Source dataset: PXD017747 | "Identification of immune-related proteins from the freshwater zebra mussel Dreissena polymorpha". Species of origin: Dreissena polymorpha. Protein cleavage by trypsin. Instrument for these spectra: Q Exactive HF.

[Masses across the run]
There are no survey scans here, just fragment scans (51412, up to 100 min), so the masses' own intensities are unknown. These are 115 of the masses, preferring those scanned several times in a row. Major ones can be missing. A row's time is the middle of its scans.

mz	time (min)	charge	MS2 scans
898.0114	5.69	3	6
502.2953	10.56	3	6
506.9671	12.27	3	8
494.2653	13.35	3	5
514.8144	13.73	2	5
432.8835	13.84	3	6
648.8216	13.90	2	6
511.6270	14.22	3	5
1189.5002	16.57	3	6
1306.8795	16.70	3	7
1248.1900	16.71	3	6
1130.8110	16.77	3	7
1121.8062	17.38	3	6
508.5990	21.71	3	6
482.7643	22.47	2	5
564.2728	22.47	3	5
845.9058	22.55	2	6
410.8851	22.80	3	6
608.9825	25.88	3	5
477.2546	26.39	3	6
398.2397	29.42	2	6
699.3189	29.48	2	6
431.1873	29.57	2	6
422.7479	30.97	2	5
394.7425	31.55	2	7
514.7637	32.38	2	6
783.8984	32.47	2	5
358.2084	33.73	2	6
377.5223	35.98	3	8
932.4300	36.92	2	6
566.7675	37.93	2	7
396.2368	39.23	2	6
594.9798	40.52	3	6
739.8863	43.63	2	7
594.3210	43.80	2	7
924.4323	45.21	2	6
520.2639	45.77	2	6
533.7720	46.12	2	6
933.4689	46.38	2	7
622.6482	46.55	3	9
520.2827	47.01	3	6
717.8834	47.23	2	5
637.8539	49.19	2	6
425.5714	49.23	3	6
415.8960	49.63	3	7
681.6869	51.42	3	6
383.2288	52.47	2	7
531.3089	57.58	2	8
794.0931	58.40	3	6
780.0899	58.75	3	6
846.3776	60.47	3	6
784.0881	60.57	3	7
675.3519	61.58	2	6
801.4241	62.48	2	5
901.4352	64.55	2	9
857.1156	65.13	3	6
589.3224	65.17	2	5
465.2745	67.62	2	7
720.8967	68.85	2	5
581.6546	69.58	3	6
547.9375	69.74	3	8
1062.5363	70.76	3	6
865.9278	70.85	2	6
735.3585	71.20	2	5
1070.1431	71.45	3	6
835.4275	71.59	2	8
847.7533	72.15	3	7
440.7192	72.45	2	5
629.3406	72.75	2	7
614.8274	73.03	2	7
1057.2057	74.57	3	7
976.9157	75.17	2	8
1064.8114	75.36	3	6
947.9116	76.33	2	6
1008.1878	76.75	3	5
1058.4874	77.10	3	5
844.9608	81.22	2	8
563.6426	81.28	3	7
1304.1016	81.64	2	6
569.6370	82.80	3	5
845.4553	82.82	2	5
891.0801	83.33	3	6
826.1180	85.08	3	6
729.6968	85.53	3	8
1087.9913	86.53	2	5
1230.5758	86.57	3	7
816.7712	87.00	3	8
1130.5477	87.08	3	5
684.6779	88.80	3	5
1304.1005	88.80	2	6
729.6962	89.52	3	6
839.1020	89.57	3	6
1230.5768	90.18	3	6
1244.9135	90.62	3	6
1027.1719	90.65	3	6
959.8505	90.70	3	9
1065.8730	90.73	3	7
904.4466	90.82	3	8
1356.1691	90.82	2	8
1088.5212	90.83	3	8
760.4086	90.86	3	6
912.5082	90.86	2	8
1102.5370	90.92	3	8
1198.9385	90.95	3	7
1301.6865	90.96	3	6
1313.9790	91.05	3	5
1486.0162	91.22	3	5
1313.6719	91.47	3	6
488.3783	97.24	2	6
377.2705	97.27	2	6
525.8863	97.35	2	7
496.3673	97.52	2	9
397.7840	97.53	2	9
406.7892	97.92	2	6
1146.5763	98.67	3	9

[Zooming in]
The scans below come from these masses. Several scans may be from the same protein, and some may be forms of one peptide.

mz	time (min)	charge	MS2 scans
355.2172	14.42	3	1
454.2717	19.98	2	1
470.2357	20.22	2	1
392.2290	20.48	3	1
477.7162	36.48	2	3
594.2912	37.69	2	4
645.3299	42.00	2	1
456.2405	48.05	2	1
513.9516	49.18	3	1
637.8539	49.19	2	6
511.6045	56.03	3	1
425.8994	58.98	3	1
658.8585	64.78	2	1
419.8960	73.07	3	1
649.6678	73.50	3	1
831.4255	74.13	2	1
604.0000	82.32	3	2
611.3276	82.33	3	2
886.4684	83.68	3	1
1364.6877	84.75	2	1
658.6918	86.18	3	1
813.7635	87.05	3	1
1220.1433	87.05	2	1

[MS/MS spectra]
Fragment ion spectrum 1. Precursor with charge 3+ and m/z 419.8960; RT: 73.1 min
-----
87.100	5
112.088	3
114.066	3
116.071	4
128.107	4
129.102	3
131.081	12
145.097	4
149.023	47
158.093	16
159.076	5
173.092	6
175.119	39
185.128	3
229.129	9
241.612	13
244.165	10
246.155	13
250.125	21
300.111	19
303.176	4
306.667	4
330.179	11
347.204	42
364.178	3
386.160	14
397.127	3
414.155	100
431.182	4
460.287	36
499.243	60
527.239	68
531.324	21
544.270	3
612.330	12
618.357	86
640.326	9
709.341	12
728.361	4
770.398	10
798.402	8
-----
Peaks accounted for: 175.119 y1 +R, 246.155 y2 +A, 347.204 y3 +T, 460.287 y4 +L, 531.324 y5 +A, 618.357 y6 +S, 300.111 b2 +C(+39.99)R, 414.155 b3 +N, 527.239 b4 +I, 640.326 b5 +I, 364.178 b6++ +S, 158.093 y1-NH3, 229.129 y2-NH3, 330.179 y3-NH3, 397.127 b3-NH3, 709.341 b6-H2O, 386.160 a3, 499.243 a4, 612.330 a5, 131.081 internal-SA-CO, 145.097 internal-TA-CO, 159.076 internal-SA, 173.092 internal-TA, 185.128 internal-AL, 112.088 imm(R-NH3)
Leading candidate: C(+39.99)RNIISALTAR (prob. 0.75)
From: Uncharacterized protein (DPMN_037637, A0A9D4RQ01), if the peptide is right

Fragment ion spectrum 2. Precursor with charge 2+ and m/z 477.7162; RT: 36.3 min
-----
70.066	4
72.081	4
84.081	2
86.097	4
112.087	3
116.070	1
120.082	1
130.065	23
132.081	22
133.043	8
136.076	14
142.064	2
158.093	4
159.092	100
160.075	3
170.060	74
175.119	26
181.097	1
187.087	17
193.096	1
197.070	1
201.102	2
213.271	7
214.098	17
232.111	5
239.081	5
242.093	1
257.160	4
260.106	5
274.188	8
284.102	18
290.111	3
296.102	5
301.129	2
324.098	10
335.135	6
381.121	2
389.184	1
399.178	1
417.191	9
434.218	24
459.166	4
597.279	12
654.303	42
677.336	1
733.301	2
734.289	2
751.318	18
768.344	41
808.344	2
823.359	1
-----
Peaks accounted for: 175.119 y1 +R, 274.188 y2 +V, 434.218 y3 +C(+57.02), 597.279 y4 +Y, 654.303 y5 +G, 768.344 y6 +N, 301.129 b2 +WN, 158.093 y1-NH3, 257.160 y2-NH3, 417.191 y3-NH3, 751.318 y6-NH3, 284.102 b2-NH3, 232.111 internal-C(+57.02)V-CO, 260.106 internal-C(+57.02)V, 324.098 internal-YC(+57.02), 335.135 internal-NGY, 381.121 internal-GYC(+57.02), 72.081 imm(V), 112.087 imm(R-NH3), 133.043 imm(C(cam)), 136.076 imm(Y), 159.092 imm(W)
Leading candidate: WNGYC(+57.02)VR (prob. 0.99)
From: Uncharacterized protein (DPMN_037637, A0A9D4RQ01)

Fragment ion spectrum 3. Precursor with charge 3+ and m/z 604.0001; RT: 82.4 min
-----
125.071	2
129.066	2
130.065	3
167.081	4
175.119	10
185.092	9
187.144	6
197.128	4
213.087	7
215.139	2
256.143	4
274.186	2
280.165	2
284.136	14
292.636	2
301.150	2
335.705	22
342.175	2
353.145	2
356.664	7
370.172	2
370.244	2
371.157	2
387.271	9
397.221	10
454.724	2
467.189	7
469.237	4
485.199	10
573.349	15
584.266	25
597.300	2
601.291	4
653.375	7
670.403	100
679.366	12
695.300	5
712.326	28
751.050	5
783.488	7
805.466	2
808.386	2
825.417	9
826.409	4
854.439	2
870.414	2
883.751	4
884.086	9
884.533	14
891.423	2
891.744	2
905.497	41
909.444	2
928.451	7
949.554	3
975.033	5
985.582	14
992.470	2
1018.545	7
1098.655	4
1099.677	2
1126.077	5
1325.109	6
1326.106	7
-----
Peaks accounted for: 175.119 y1 +R, 274.186 y2 +V, 387.271 y3 +I, 573.349 y4 +W, 670.403 y5 +P, 335.705 y5++, 783.488 y6 +I, 884.533 y7 +T, 985.582 y8 +T, 213.087 b2 +DP, 371.157 b4 +AS, 485.199 b5 +N, 584.266 b6 +V, 712.326 b7 +Q, 825.417 b8 +I, 370.244 y3-NH3, 653.375 y5-NH3, 353.145 b4-H2O, 467.189 b5-H2O, 695.300 b7-NH3, 808.386 b8-NH3, 185.092 a2, 905.497 prec++, 187.144 internal-IT-CO, 197.128 internal-IT-H2O, 215.139 internal-IT, 301.150 internal-SNV, 342.175 internal-NVQ, 370.172 internal-PASN, 397.221 internal-IPW, 469.237 internal-PASNV, 597.300 internal-PASNVQ
Leading candidate: DPASNVQITTIPWIVR (prob. 0.99)
From: Uncharacterized protein (DPMN_037637, A0A9D4RQ01)

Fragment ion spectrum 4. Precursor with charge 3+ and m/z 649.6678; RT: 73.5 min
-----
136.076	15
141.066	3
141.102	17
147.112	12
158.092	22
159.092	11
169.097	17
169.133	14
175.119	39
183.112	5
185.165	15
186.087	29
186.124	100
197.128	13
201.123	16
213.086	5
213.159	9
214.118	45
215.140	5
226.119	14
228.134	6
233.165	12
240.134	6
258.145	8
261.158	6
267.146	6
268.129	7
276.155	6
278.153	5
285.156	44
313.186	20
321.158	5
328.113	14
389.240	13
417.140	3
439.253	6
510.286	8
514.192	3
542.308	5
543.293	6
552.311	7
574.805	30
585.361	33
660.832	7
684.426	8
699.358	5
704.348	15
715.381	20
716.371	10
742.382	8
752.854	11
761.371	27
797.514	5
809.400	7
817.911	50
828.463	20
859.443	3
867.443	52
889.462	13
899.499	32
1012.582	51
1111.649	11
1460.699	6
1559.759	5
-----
Peaks accounted for: 175.119 y1 +R, 510.286 y8++, 574.805 y9++ +E, 660.832 y11++ +GD, 704.348 y12++ +S, 761.371 y13++ +N, 817.911 y14++ +L, 867.443 y15++ +V, 214.118 b2 +NV, 313.186 b3 +V, 158.092 y1-NH3, 542.308 y4-NH3, 742.382 y6-NH3, 889.462 y7-NH3, 752.854 y13-NH3++, 809.400 y14-NH3++, 186.124 a2, 185.165 internal-VL-CO, 213.159 internal-VL, 228.134 internal-LN, 233.165 internal-LF-CO, 261.158 internal-LF
Leading candidate: NVVLNSGDELFAELRDR (prob. 0.99)
From: Vacuolar protein sorting-associated protein 33A (DPMN_009494, A0A9D4MY64)

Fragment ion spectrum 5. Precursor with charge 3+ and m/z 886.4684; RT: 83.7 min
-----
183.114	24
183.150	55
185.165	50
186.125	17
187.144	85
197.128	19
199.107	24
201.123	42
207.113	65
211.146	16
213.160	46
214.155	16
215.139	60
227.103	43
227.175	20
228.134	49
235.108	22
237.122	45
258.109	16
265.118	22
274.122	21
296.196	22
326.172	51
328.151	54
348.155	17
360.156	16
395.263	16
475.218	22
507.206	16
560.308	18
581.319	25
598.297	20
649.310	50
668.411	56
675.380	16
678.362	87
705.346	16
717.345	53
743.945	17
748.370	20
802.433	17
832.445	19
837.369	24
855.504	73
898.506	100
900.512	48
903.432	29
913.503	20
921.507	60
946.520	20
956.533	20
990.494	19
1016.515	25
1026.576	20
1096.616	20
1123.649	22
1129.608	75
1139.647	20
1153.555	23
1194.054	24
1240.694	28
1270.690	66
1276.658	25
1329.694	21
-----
Peaks accounted for: nothing assigned
Leading candidate: unidentified

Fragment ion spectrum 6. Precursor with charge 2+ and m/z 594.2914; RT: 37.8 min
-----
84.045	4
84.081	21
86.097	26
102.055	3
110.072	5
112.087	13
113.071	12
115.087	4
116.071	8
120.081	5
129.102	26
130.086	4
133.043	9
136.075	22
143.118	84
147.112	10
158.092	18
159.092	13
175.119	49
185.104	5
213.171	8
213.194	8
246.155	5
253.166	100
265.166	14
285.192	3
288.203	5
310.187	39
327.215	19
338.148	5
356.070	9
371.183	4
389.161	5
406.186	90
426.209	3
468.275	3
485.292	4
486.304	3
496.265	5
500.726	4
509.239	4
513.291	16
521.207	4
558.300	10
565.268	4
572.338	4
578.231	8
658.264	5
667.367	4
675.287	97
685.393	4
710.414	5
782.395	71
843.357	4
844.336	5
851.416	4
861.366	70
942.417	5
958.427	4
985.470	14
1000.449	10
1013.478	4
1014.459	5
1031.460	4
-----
Peaks accounted for: 175.119 y1 +R, 246.155 y2 +A, 406.186 y3 +C(+57.02), 521.207 y4 +D, 578.231 y5 +G, 675.287 y6 +P, 338.148 y6++, 861.366 y7 +W, 509.239 y8++ +R, 327.215 b3 +GLR, 513.291 b4 +W, 667.367 b6 +PG, 782.395 b7 +D, 942.417 b8 +C(+57.02), 1013.478 b9 +A, 158.092 y1-NH3, 389.161 y3-NH3, 658.264 y6-NH3, 843.357 y7-H2O, 844.336 y7-NH3, 1000.449 y8-NH3, 500.726 y8-NH3++, 310.187 b3-NH3, 496.265 b4-NH3, 143.118 a2, 985.470 a9, 86.097 imm(L/I), 112.087 imm(R-NH3), 133.043 imm(C(cam)), 159.092 imm(W)
Leading candidate: GLRWPGDC(+57.02)AR (prob. 0.99)
From: Uncharacterized protein (DPMN_037637, A0A9D4RQ01)

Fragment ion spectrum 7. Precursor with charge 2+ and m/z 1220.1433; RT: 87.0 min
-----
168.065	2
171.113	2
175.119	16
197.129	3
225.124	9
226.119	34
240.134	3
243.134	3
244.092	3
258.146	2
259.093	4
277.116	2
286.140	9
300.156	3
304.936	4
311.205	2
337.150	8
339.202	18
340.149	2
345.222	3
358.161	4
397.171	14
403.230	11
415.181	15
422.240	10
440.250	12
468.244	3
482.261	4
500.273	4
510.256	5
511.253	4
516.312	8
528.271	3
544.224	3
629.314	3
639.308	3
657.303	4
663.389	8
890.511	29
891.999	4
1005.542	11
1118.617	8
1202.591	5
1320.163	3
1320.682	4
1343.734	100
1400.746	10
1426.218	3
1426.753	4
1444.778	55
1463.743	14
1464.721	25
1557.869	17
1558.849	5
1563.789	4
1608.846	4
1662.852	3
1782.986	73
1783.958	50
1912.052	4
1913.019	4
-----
Peaks accounted for: 175.119 y1 +R, 403.230 y3 +ID, 516.312 y4 +I, 663.389 y5 +F, 890.511 y7 +NL, 1005.542 y8 +D, 1118.617 y9 +I, 1343.734 y11 +PQ, 1444.778 y12 +T, 1557.869 y13 +I, 1782.986 y15 +PQ, 891.999 y15++, 1912.052 y16 +E, 243.134 b2 +EL, 358.161 b3 +D, 415.181 b4 +G, 528.271 b5 +L, 657.303 b6 +E, 1426.753 y12-H2O, 225.124 b2-H2O, 340.149 b3-H2O, 397.171 b4-H2O, 510.256 b5-H2O, 639.308 b6-H2O, 500.273 a5, 629.314 a6, 171.113 internal-GL, 226.119 internal-PQ, 286.140 internal-LDG, 300.156 internal-GLE, 339.202 internal-PQI, 440.250 internal-PQIT, 468.244 internal-LEPQ
Leading candidate: ELDGLEPQITPQIDNLFIIDR (prob. 0.99)
From: Vacuolar protein sorting-associated protein 33A (DPMN_009494, A0A9D4MY64)

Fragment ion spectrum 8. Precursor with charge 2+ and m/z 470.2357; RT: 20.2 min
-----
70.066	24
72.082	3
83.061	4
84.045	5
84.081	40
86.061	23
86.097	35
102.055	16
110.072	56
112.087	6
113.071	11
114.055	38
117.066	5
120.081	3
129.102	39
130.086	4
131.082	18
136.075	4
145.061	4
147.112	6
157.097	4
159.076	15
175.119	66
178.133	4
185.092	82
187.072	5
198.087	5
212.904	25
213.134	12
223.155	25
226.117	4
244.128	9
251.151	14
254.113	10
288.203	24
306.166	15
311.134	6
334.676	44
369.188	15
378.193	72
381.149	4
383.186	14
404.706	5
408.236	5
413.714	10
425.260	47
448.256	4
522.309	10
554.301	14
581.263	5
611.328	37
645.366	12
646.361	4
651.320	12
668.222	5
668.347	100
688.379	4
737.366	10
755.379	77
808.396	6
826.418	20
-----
Peaks accounted for: 175.119 y1 +R, 288.203 y2 +L, 425.260 y3 +H, 554.301 y4 +E, 611.328 y5 +G, 306.166 y5++, 668.347 y6 +G, 334.676 y6++, 755.379 y7 +S, 378.193 y7++, 826.418 y8 +A, 413.714 y8++, 114.055 b1 +(+42.01)-A, 185.092 b2 +A, 383.186 b8++, 408.236 y3-NH3, 651.320 y6-NH3, 737.366 y7-H2O, 369.188 y7-H2O++, 808.396 y8-H2O, 404.706 y8-H2O++, 254.113 b3-H2O, 311.134 b4-H2O, 86.061 a1, 157.097 a2, 244.128 a3, 117.066 internal-SG-CO, 131.082 internal-AS-CO, 145.061 internal-SG, 159.076 internal-AS, 187.072 internal-GE, 223.155 internal-HL-CO, 251.151 internal-HL, 381.149 internal-GGEH, 84.045 imm(E-H2O), 86.097 imm(L/I), 102.055 imm(E), 110.072 imm(H), 112.087 imm(R-NH3)
Leading candidate: (+42.01)-AASGGEHLR (prob. 0.99)
From: Vacuolar protein sorting-associated protein 33A (DPMN_009494, A0A9D4MY64)

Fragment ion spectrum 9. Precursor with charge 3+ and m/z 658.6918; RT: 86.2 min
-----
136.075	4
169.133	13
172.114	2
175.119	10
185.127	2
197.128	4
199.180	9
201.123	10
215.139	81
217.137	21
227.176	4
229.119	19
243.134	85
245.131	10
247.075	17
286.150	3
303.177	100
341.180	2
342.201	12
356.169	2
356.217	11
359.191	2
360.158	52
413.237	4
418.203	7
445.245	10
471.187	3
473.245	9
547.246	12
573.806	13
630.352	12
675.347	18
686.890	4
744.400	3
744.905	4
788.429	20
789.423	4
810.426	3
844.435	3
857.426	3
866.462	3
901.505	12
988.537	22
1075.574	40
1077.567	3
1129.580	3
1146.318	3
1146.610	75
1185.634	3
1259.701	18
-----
Peaks accounted for: 175.119 y1 +R, 303.177 y2 +Q, 418.203 y3 +D, 547.246 y4 +E, 675.347 y5 +K, 788.429 y6 +L, 901.505 y7 +L, 988.537 y8 +S, 1075.574 y9 +S, 1146.610 y10 +A, 573.806 y10++, 1259.701 y11 +I, 630.352 y11++, 686.890 y12++ +L, 744.400 y13++ +D, 866.462 y15++ +LM, 243.134 b2 +LE, 356.217 b3 +L, 286.150 y2-NH3, 1129.580 y10-NH3, 215.139 a2, 185.127 internal-IA, 199.180 internal-LI-CO, 201.123 internal-SL, 217.137 internal-LM-CO, 227.176 internal-LI, 229.119 internal-DL, 245.131 internal-LM, 247.075 internal-MD, 342.201 internal-DLI, 359.191 internal-IASS, 360.158 internal-LMD, 413.237 internal-DLIA, 473.245 internal-LMDL, 744.905 y13++ isotope
Leading candidate: LELMDLIASSLLKEDQR (prob. 0.99)
From: Vacuolar protein sorting-associated protein 33A (DPMN_009494, A0A9D4MY64)

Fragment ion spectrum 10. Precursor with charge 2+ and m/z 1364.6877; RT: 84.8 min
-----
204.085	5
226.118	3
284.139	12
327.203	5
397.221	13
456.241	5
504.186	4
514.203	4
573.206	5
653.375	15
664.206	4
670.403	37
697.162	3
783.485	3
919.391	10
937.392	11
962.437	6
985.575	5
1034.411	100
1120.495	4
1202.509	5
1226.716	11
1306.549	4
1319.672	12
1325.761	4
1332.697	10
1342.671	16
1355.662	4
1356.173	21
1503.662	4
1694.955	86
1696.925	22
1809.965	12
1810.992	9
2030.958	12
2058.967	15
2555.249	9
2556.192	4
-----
Peaks accounted for: 670.403 y5, 783.485 y6 +I, 985.575 y8 +TT, 1226.716 y10 +QI, 1694.955 y15, 1809.965 y16 +D, 504.186 b4, 664.206 b5 +C(+57.02), 919.391 b7 +VR, 1034.411 b8 +D, 1202.509 b10 +PA, 2058.967 b18, 653.375 y5-NH3, 2030.958 a18, 1355.662 prec-H2O++, 1356.173 prec-NH3++, 284.139 internal-PW, 397.221 internal-IPW
Leading candidate: WN(-17.03)GYC(+57.02)VRDPASNVQITTIPWIVR (prob. 0.35)
From: Uncharacterized protein (DPMN_037637, A0A9D4RQ01), if the peptide is right

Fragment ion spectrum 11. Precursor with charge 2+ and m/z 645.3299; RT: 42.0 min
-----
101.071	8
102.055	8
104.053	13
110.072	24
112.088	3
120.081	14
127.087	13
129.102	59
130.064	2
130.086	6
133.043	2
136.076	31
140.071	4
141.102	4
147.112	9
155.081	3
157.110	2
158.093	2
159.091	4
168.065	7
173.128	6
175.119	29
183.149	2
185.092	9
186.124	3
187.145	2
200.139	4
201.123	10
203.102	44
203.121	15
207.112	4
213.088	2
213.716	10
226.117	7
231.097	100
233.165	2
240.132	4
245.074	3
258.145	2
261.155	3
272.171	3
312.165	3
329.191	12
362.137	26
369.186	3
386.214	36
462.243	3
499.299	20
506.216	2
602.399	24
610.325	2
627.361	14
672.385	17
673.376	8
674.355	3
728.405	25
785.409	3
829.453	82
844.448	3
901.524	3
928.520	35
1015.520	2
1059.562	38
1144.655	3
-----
Peaks accounted for: 175.119 y1 +R, 329.191 y3 +PG, 386.214 y4 +G, 499.299 y5 +L, 627.361 y6 +Q, 728.405 y7 +T, 829.453 y8 +T, 928.520 y9 +V, 1059.562 y10 +M, 231.097 b2 +TE, 362.137 b3 +M, 157.110 y1-H2O, 158.093 y1-NH3, 312.165 y3-NH3, 369.186 y4-NH3, 610.325 y6-NH3, 213.088 b2-H2O, 203.102 a2, 127.087 internal-GP-CO, 155.081 internal-GP, 173.128 internal-VT-CO, 201.123 internal-VT, 101.071 imm(Q), 102.055 imm(E), 104.053 imm(M), 112.088 imm(R-NH3)
Leading candidate: TEMVTTQLGPGR (prob. 0.99)
From: J domain-containing protein (DPMN_184562, A0A9D4DJU5)

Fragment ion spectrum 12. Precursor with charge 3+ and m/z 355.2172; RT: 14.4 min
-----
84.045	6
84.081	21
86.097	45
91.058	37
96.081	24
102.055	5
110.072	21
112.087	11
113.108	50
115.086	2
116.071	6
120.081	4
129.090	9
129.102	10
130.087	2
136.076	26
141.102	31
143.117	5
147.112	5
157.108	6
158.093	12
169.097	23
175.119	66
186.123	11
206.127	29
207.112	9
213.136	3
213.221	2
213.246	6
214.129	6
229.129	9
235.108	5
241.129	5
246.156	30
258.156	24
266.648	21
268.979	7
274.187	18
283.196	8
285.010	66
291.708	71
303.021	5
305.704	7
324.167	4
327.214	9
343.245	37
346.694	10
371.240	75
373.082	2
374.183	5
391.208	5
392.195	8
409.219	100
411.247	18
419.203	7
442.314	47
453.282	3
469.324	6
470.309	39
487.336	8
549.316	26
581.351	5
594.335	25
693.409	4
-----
Peaks accounted for: 175.119 y1 +R, 246.156 y2 +A, 409.219 y3 +Y, 594.335 y4 +K(+57.02), 693.409 y5 +V, 258.156 b2 +RT, 371.240 b3 +L, 186.123 b3++, 470.309 b4 +V, 157.108 y1-H2O, 158.093 y1-NH3, 229.129 y2-NH3, 391.208 y3-H2O, 392.195 y3-NH3, 241.129 b2-NH3, 453.282 b4-NH3, 343.245 a3, 442.314 a4, 207.112 internal-YA-CO, 235.108 internal-YA, 86.097 imm(L/I), 112.087 imm(R-NH3), 136.076 imm(Y)
Leading candidate: RTLVK(+57.02)YAR (prob. 0.90)
From: Uncharacterized protein (DPMN_037637, A0A9D4RQ01)

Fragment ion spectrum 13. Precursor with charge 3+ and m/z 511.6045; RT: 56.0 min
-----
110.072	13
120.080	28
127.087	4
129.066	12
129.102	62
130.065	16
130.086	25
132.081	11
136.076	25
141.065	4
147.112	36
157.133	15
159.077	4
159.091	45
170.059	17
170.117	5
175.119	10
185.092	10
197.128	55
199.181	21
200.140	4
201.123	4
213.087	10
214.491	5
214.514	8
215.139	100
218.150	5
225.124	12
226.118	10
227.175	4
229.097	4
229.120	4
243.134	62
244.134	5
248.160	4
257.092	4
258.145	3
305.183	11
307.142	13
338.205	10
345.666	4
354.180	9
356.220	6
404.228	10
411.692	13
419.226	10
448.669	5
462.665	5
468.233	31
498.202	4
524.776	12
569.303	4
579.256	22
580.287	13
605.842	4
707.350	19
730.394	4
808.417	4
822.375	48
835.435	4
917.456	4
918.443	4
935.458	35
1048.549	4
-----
Peaks accounted for: 147.112 y1 +K, 248.160 y2 +T, 305.183 y3 +G, 419.226 y4 +N, 579.256 y5 +C(+57.02), 707.350 y6 +K, 354.180 y6++, 822.375 y7 +D, 411.692 y7++, 935.458 y8 +L, 468.233 y8++, 1048.549 y9 +I, 524.776 y9++, 243.134 b2 +EL, 356.220 b3 +L, 129.102 y1-H2O, 130.086 y1-NH3, 345.666 y6-NH3++, 917.456 y8-H2O, 918.443 y8-NH3, 580.287 y10-H2O++, 225.124 b2-H2O, 338.205 b3-H2O, 215.139 a2, 141.065 internal-GT-H2O, 159.077 internal-GT, 199.181 internal-LL-CO, 201.123 internal-LD-CO, 227.175 internal-LL, 229.120 internal-LD, 244.134 b2 isotope
Leading candidate: ELLEILDKC(+57.02)NGTK (prob. 0.99)
From: Vacuolar protein sorting-associated protein 33A (DPMN_009494, A0A9D4MY64)

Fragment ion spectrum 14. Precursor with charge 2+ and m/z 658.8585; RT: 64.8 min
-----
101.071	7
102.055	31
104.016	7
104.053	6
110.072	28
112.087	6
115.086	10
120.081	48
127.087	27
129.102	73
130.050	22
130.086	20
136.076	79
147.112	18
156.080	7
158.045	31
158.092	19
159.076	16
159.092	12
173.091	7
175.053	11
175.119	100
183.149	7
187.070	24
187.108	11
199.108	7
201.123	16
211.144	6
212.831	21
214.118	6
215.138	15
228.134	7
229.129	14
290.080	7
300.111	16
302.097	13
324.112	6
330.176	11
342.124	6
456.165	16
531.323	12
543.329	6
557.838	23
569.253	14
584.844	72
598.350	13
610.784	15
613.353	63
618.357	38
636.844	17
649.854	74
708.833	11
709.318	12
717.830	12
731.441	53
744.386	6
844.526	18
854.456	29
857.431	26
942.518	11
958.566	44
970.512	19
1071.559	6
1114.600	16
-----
Peaks accounted for: 175.119 y1 +R, 531.323 y5, 618.357 y6 +S, 731.441 y7 +I, 844.526 y8 +I, 958.566 y9 +N, 557.838 y10++ +R, 857.431 b7, 970.512 b8 +L, 1071.559 b9 +T, 158.092 y1-NH3, 229.129 y2-NH3, 330.176 y3-NH3, 342.124 b2-NH3, 456.165 b3-NH3, 569.253 b4-NH3, 175.053 a1, 942.518 a8, 649.854 prec-H2O++, 112.087 imm(R-NH3)
Leading candidate: (+42.01)-C(+57.02)RNIISALTAR (prob. 0.90)
From: Uncharacterized protein (DPMN_037637, A0A9D4RQ01)

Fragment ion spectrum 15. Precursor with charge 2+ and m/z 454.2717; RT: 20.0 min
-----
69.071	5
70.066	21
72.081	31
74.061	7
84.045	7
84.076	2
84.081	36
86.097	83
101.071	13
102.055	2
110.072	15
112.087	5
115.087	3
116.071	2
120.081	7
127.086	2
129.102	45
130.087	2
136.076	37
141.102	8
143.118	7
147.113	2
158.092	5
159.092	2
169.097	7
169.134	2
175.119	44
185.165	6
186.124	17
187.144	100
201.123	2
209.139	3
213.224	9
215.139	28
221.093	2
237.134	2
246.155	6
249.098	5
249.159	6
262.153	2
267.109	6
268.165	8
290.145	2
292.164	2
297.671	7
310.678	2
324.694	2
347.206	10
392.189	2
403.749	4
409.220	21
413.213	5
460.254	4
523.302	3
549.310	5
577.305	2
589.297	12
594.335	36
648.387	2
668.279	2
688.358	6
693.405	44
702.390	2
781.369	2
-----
Compared with scan 12, this peptide measures about 156.10 Da lighter. Shared peaks include scan 12's y1, y2, y3, y4 and y5. Moved by the same mass: scan 12's b3 to 215.139 (b2 here).
Peaks accounted for: 175.119 y1 +R, 246.155 y2 +A, 409.220 y3 +Y, 594.335 y4 +K(+57.02), 297.671 y4++, 693.405 y5 +V, 347.206 y5++, 403.749 y6++ +L, 215.139 b2 +TL, 158.092 y1-NH3, 392.189 y3-NH3, 577.305 y4-NH3, 74.061 a1, 187.144 a2, 72.081 imm(V), 86.097 imm(L/I), 112.087 imm(R-NH3), 136.076 imm(Y)
Leading candidate: TLVK(+57.02)YAR (prob. 0.90)
From: Uncharacterized protein (DPMN_037637, A0A9D4RQ01)

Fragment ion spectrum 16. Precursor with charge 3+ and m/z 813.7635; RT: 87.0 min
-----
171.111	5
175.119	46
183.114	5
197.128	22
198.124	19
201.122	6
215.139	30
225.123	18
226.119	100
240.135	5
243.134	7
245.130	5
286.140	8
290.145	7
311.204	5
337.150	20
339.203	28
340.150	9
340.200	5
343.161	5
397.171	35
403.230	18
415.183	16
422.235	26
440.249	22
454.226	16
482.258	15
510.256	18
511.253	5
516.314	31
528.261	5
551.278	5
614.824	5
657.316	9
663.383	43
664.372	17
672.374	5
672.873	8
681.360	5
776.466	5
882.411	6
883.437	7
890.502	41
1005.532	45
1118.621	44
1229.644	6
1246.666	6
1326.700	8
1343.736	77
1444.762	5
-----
The same neutral mass as scan 7, in a different charge state and at about the same time. Shared peaks include that scan's y3, y4, y5, y7, y8, y9, y11 and y12.
Peaks accounted for: 175.119 y1 +R, 290.145 y2 +D, 403.230 y3 +I, 516.314 y4 +I, 663.383 y5 +F, 776.466 y6 +L, 890.502 y7 +N, 1005.532 y8 +D, 1118.621 y9 +I, 1246.666 y10 +Q, 1343.736 y11 +P, 672.374 y11++, 1444.762 y12 +T, 243.134 b2 +EL, 415.183 b4 +DG, 528.261 b5 +L, 657.316 b6 +E, 882.411 b8 +PQ, 1229.644 y10-NH3, 1326.700 y11-NH3, 225.123 b2-H2O, 340.150 b3-H2O, 397.171 b4-H2O, 510.256 b5-H2O, 215.139 a2, 171.111 internal-GL, 198.124 internal-PQ-CO, 226.119 internal-PQ, 286.140 internal-LDG, 339.203 internal-PQI, 343.161 internal-IDN, 440.249 internal-PQIT, 454.226 internal-PQID, 681.360 internal-PQIDNL, 672.873 y11++ isotope
Leading candidate: ELDGLEPQITPQIDNLFIIDR (prob. 0.99)
From: Vacuolar protein sorting-associated protein 33A (DPMN_009494, A0A9D4MY64)

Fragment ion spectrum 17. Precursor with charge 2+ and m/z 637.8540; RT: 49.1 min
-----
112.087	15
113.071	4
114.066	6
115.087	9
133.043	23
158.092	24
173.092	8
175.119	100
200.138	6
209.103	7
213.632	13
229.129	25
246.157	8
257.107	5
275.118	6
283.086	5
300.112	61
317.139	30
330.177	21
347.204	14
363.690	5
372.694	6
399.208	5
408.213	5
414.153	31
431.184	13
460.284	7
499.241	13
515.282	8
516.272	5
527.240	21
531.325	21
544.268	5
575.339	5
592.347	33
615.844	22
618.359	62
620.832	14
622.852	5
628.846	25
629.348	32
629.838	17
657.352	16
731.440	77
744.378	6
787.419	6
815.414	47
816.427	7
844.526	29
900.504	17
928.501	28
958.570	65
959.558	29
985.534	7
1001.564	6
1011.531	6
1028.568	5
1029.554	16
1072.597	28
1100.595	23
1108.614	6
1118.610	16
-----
Against scan 14, this peptide measures about 42.01 Da lighter. Shared peaks include that scan's y1, y5, y6, y7, y8 and y9. Shifted by that mass: scan 14's b7 to 815.414, b8 to 928.501, b9 to 1029.554.
Peaks accounted for: 175.119 y1 +R, 246.157 y2 +A, 347.204 y3 +T, 460.284 y4 +L, 531.325 y5 +A, 618.359 y6 +S, 731.440 y7 +I, 844.526 y8 +I, 958.570 y9 +N, 317.139 b2 +C(+57.02)R, 431.184 b3 +N, 544.268 b4 +I, 657.352 b5 +I, 744.378 b6 +S, 372.694 b6++, 815.414 b7 +A, 408.213 b7++, 928.501 b8 +L, 1029.554 b9 +T, 515.282 b9++, 1100.595 b10 +A, 158.092 y1-NH3, 229.129 y2-NH3, 330.177 y3-NH3, 300.112 b2-NH3, 414.153 b3-NH3, 527.240 b4-NH3, 363.690 b6-H2O++, 399.208 b7-H2O++, 1011.531 b9-H2O, 133.043 a1, 516.272 a4, 900.504 a8, 1001.564 a9, 1072.597 a10, 628.846 prec-H2O++, 629.348 prec-NH3++, 173.092 internal-TA, 112.087 imm(R-NH3)
Leading candidate: C(+57.02)RNIISALTAR (prob. 0.99)
From: Uncharacterized protein (DPMN_037637, A0A9D4RQ01)

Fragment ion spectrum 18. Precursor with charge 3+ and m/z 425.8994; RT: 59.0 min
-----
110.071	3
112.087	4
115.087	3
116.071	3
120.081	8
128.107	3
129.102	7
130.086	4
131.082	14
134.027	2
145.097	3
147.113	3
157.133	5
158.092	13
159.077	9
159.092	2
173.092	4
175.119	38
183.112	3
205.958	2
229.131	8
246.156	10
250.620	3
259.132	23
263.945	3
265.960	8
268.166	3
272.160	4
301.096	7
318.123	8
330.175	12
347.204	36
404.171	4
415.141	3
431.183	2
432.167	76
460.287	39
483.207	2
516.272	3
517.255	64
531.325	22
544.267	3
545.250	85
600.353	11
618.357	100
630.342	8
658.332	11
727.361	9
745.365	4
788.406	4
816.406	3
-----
Against scan 17, the neutral mass is about 0.98 Da heavier. Shared peaks include that scan's y1, y2, y3, y4, y5 and y6. Moved by the same mass: that scan's b2 to 318.123, b3 to 432.167, b4 to 545.250, b5 to 658.332, b6 to 745.365.
Peaks accounted for: 175.119 y1 +R, 246.156 y2 +A, 347.204 y3 +T, 460.287 y4 +L, 531.325 y5 +A, 618.357 y6 +S, 318.123 b2 +C(+57.02)R(+0.98), 432.167 b3 +N, 545.250 b4 +I, 658.332 b5 +I, 745.365 b6 +S, 816.406 b7 +A, 158.092 y1-NH3, 229.131 y2-NH3, 330.175 y3-NH3, 301.096 b2-NH3, 415.141 b3-NH3, 727.361 b6-H2O, 404.171 a3, 517.255 a4, 630.342 a5, 788.406 a7, 131.082 internal-SA-CO, 145.097 internal-TA-CO, 159.077 internal-SA, 173.092 internal-TA, 272.160 internal-ISA, 112.087 imm(R-NH3)
Leading candidate: C(+57.02)R(+0.98)NIISALTAR (prob. 0.60); alternatively C(+57.02)RN(+0.98)IISALTAR (prob. 0.30)
The doubt is over which residue is modified.
From: Uncharacterized protein (DPMN_037637, A0A9D4RQ01)

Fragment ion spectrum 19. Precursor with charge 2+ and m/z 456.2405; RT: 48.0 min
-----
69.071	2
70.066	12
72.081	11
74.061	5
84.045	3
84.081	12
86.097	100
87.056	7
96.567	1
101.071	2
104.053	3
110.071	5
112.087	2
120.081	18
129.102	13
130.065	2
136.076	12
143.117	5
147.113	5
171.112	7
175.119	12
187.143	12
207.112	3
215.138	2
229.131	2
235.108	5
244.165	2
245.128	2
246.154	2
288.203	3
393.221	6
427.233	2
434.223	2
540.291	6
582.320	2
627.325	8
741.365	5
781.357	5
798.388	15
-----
Peaks accounted for: 175.119 y1 +R, 246.154 y2 +A, 393.221 y3 +F, 540.291 y4 +F, 627.325 y5 +S, 741.365 y6 +N, 798.388 y7 +G, 171.112 b2 +IG, 229.131 y2-NH3, 781.357 y7-NH3, 143.117 a2, 207.112 internal-SF-CO, 235.108 internal-SF, 86.097 imm(L/I), 87.056 imm(N), 112.087 imm(R-NH3), 120.081 imm(F)
Leading candidate: IGNSFFAR (prob. 0.99)
From: CNH domain-containing protein (DPMN_102057, A0A9D4LKJ9)

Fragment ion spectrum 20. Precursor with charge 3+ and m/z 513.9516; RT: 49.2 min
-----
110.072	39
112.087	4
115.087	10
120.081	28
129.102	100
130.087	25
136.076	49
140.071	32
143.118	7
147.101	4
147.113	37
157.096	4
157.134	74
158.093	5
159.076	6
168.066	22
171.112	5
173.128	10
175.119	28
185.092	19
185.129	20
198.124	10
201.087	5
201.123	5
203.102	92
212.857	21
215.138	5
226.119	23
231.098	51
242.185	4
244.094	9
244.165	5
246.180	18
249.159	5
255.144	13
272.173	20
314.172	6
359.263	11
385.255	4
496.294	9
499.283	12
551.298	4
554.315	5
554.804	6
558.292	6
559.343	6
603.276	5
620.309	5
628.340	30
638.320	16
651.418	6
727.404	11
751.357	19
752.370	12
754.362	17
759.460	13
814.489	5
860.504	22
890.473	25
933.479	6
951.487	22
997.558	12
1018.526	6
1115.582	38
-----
Peaks accounted for: 147.113 y1 +K, 246.180 y2 +V, 359.263 y3 +L, 559.343 y5 +AE, 759.460 y7 +SI, 860.504 y8 +T, 997.558 y9 +H, 499.283 y9++, 231.098 b2 +TE, 129.102 y1-H2O, 130.087 y1-NH3, 554.315 y10-H2O++, 554.804 y10-NH3++, 203.102 a2, 314.172 internal-ELA, 110.072 imm(H)
Leading candidate: TELAQHTSIAELVK (prob. 0.99)
From: Vacuolar protein sorting-associated protein 33A (DPMN_009494, A0A9D4MY64)
Likely also present: AIIKPQYVDQIPR, 3+, precursor 514.30. Ions: 175.119 y1, 185.129 b2, 272.173 y2, 385.255 y3, 628.340 y5, 651.418 b6, 727.404 y6, 890.473 y7, 1018.526 y8, 1115.582 y9

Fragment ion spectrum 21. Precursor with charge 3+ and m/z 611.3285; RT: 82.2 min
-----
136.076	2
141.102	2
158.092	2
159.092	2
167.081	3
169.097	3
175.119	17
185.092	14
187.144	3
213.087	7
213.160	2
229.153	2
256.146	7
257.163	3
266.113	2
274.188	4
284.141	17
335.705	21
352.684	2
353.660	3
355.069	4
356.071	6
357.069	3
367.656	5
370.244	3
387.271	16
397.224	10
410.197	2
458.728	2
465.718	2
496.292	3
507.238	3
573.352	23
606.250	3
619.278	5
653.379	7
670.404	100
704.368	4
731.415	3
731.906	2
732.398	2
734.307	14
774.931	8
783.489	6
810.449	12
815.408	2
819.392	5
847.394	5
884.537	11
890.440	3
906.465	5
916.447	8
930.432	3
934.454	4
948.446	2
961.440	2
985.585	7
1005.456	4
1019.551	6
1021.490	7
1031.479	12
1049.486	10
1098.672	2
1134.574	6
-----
Peaks accounted for: nothing assigned
Leading candidate: no peptide assigned

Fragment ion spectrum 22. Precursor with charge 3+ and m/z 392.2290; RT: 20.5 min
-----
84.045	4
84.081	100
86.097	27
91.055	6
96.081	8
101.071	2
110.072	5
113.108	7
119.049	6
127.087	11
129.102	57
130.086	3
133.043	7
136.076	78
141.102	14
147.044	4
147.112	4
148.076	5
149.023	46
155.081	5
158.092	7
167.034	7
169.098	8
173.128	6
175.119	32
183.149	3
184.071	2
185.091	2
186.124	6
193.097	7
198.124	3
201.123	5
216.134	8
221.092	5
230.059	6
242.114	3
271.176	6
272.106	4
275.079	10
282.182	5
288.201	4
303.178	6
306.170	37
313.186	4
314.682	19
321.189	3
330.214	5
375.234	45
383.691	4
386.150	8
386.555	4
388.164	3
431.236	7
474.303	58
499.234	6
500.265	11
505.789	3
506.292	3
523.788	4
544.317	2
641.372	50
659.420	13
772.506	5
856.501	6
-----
Peaks accounted for: 175.119 y1 +R, 288.201 y2 +I, 375.234 y3 +S, 474.303 y4 +V, 659.420 y5 +K(+57.02), 330.214 y5++, 772.506 y6 +L, 523.788 y8++ +C(+57.02)N, 158.092 y1-NH3, 271.176 y2-NH3, 272.106 b2-NH3, 386.150 b3-NH3, 499.234 b4-NH3, 386.555 prec-NH3+++, 388.164 internal-C(+57.02)NL, 84.081 imm(K-NH3), 86.097 imm(L/I), 133.043 imm(C(cam))
Leading candidate: KC(+57.02)NLK(+57.02)VSIR (prob. 0.90)
From: Uncharacterized protein (DPMN_037637, A0A9D4RQ01)

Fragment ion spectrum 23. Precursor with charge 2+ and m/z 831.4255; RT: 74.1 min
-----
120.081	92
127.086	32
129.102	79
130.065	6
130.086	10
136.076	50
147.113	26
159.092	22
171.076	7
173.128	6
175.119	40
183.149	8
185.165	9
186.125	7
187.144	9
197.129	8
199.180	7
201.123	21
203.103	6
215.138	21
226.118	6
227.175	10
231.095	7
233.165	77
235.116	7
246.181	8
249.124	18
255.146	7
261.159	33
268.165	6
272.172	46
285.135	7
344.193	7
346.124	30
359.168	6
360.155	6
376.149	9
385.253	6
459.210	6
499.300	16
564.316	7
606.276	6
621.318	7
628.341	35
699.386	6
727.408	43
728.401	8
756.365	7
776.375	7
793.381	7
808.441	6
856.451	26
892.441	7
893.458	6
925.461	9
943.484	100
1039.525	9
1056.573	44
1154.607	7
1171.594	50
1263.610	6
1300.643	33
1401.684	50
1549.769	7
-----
Peaks accounted for: 175.119 y1 +R, 272.172 y2 +P, 385.253 y3 +L, 499.300 y4 +N, 628.341 y5 +E, 727.408 y6 +V, 856.451 y7 +E, 943.484 y8 +S, 1056.573 y9 +L, 1171.594 y10 +D, 1300.643 y11 +E, 1401.684 y12 +T, 261.159 b2 +IF, 606.276 b5 +TED, 255.146 y2-NH3, 344.193 b3-H2O, 233.165 a2, 173.128 internal-LS-CO, 201.123 internal-LS, 203.103 internal-TE-CO, 231.095 internal-TE, 249.124 internal-FT, 346.124 internal-TED, 459.210 internal-TEDL, 120.081 imm(F)
Leading candidate: IFTEDLSEVENLPR (prob. 0.99)
From: CNH domain-containing protein (DPMN_102057, A0A9D4LKJ9)

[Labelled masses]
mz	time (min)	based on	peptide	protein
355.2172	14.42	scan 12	RTLVK(+57.02)YAR	Uncharacterized protein (A0A9D4RQ01)
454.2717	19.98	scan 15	TLVK(+57.02)YAR	Uncharacterized protein (A0A9D4RQ01)
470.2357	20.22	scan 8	(+42.01)-AASGGEHLR	Vacuolar protein sorting-associated protein 33A (A0A9D4MY64)
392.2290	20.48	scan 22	KC(+57.02)NLK(+57.02)VSIR	Uncharacterized protein (A0A9D4RQ01)
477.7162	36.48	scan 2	WNGYC(+57.02)VR	Uncharacterized protein (A0A9D4RQ01)
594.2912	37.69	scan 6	GLRWPGDC(+57.02)AR	Uncharacterized protein (A0A9D4RQ01)
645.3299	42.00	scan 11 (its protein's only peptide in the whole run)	TEMVTTQLGPGR	J domain-containing protein (A0A9D4DJU5) (rests on one peptide)
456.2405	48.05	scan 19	IGNSFFAR	CNH domain-containing protein (A0A9D4LKJ9)
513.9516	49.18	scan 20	TELAQHTSIAELVK	Vacuolar protein sorting-associated protein 33A (A0A9D4MY64)
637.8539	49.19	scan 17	C(+57.02)RNIISALTAR	Uncharacterized protein (A0A9D4RQ01)
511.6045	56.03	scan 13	ELLEILDKC(+57.02)NGTK	Vacuolar protein sorting-associated protein 33A (A0A9D4MY64)
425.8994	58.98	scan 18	C(+57.02)R(+0.98)NIISALTAR (site uncertain)	Uncharacterized protein (A0A9D4RQ01)
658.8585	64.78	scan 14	(+42.01)-C(+57.02)RNIISALTAR	Uncharacterized protein (A0A9D4RQ01)
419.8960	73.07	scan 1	C(+39.99)RNIISALTAR (uncertain)	Uncharacterized protein (A0A9D4RQ01), if the peptide is right
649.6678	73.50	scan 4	NVVLNSGDELFAELRDR	Vacuolar protein sorting-associated protein 33A (A0A9D4MY64)
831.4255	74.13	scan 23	IFTEDLSEVENLPR	CNH domain-containing protein (A0A9D4LKJ9)
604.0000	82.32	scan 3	DPASNVQITTIPWIVR	Uncharacterized protein (A0A9D4RQ01)
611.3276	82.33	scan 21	unassigned	-
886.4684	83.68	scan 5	unassigned	-
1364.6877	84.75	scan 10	WN(-17.03)GYC(+57.02)VRDPASNVQITTIPWIVR (only a guess)	Uncharacterized protein (A0A9D4RQ01), if the peptide is right
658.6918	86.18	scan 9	LELMDLIASSLLKEDQR	Vacuolar protein sorting-associated protein 33A (A0A9D4MY64)
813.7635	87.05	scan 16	ELDGLEPQITPQIDNLFIIDR	Vacuolar protein sorting-associated protein 33A (A0A9D4MY64)
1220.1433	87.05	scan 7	ELDGLEPQITPQIDNLFIIDR	Vacuolar protein sorting-associated protein 33A (A0A9D4MY64)

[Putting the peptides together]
- Scans 2, 3, 6, 12, 14, 15, 17, 18 and 22: 7 peptides of Uncharacterized protein (DPMN_037637, A0A9D4RQ01). These scans cover residues 40-89 and 94-104 of its 129 residues. Scans 1 and 10 may belong here too.
- Scans 4, 7, 8, 9, 13, 16 and 20: 6 peptides of Vacuolar protein sorting-associated protein 33A (DPMN_009494, A0A9D4MY64). These scans cover residues 2-10, 26-38, 93-109, 219-239, 290-306 and 353-366 of its 457 residues.
- Scans 19 and 23: 2 peptides of CNH domain-containing protein (DPMN_102057, A0A9D4LKJ9). These scans cover residues 395-408 and 686-693 of its 715 residues.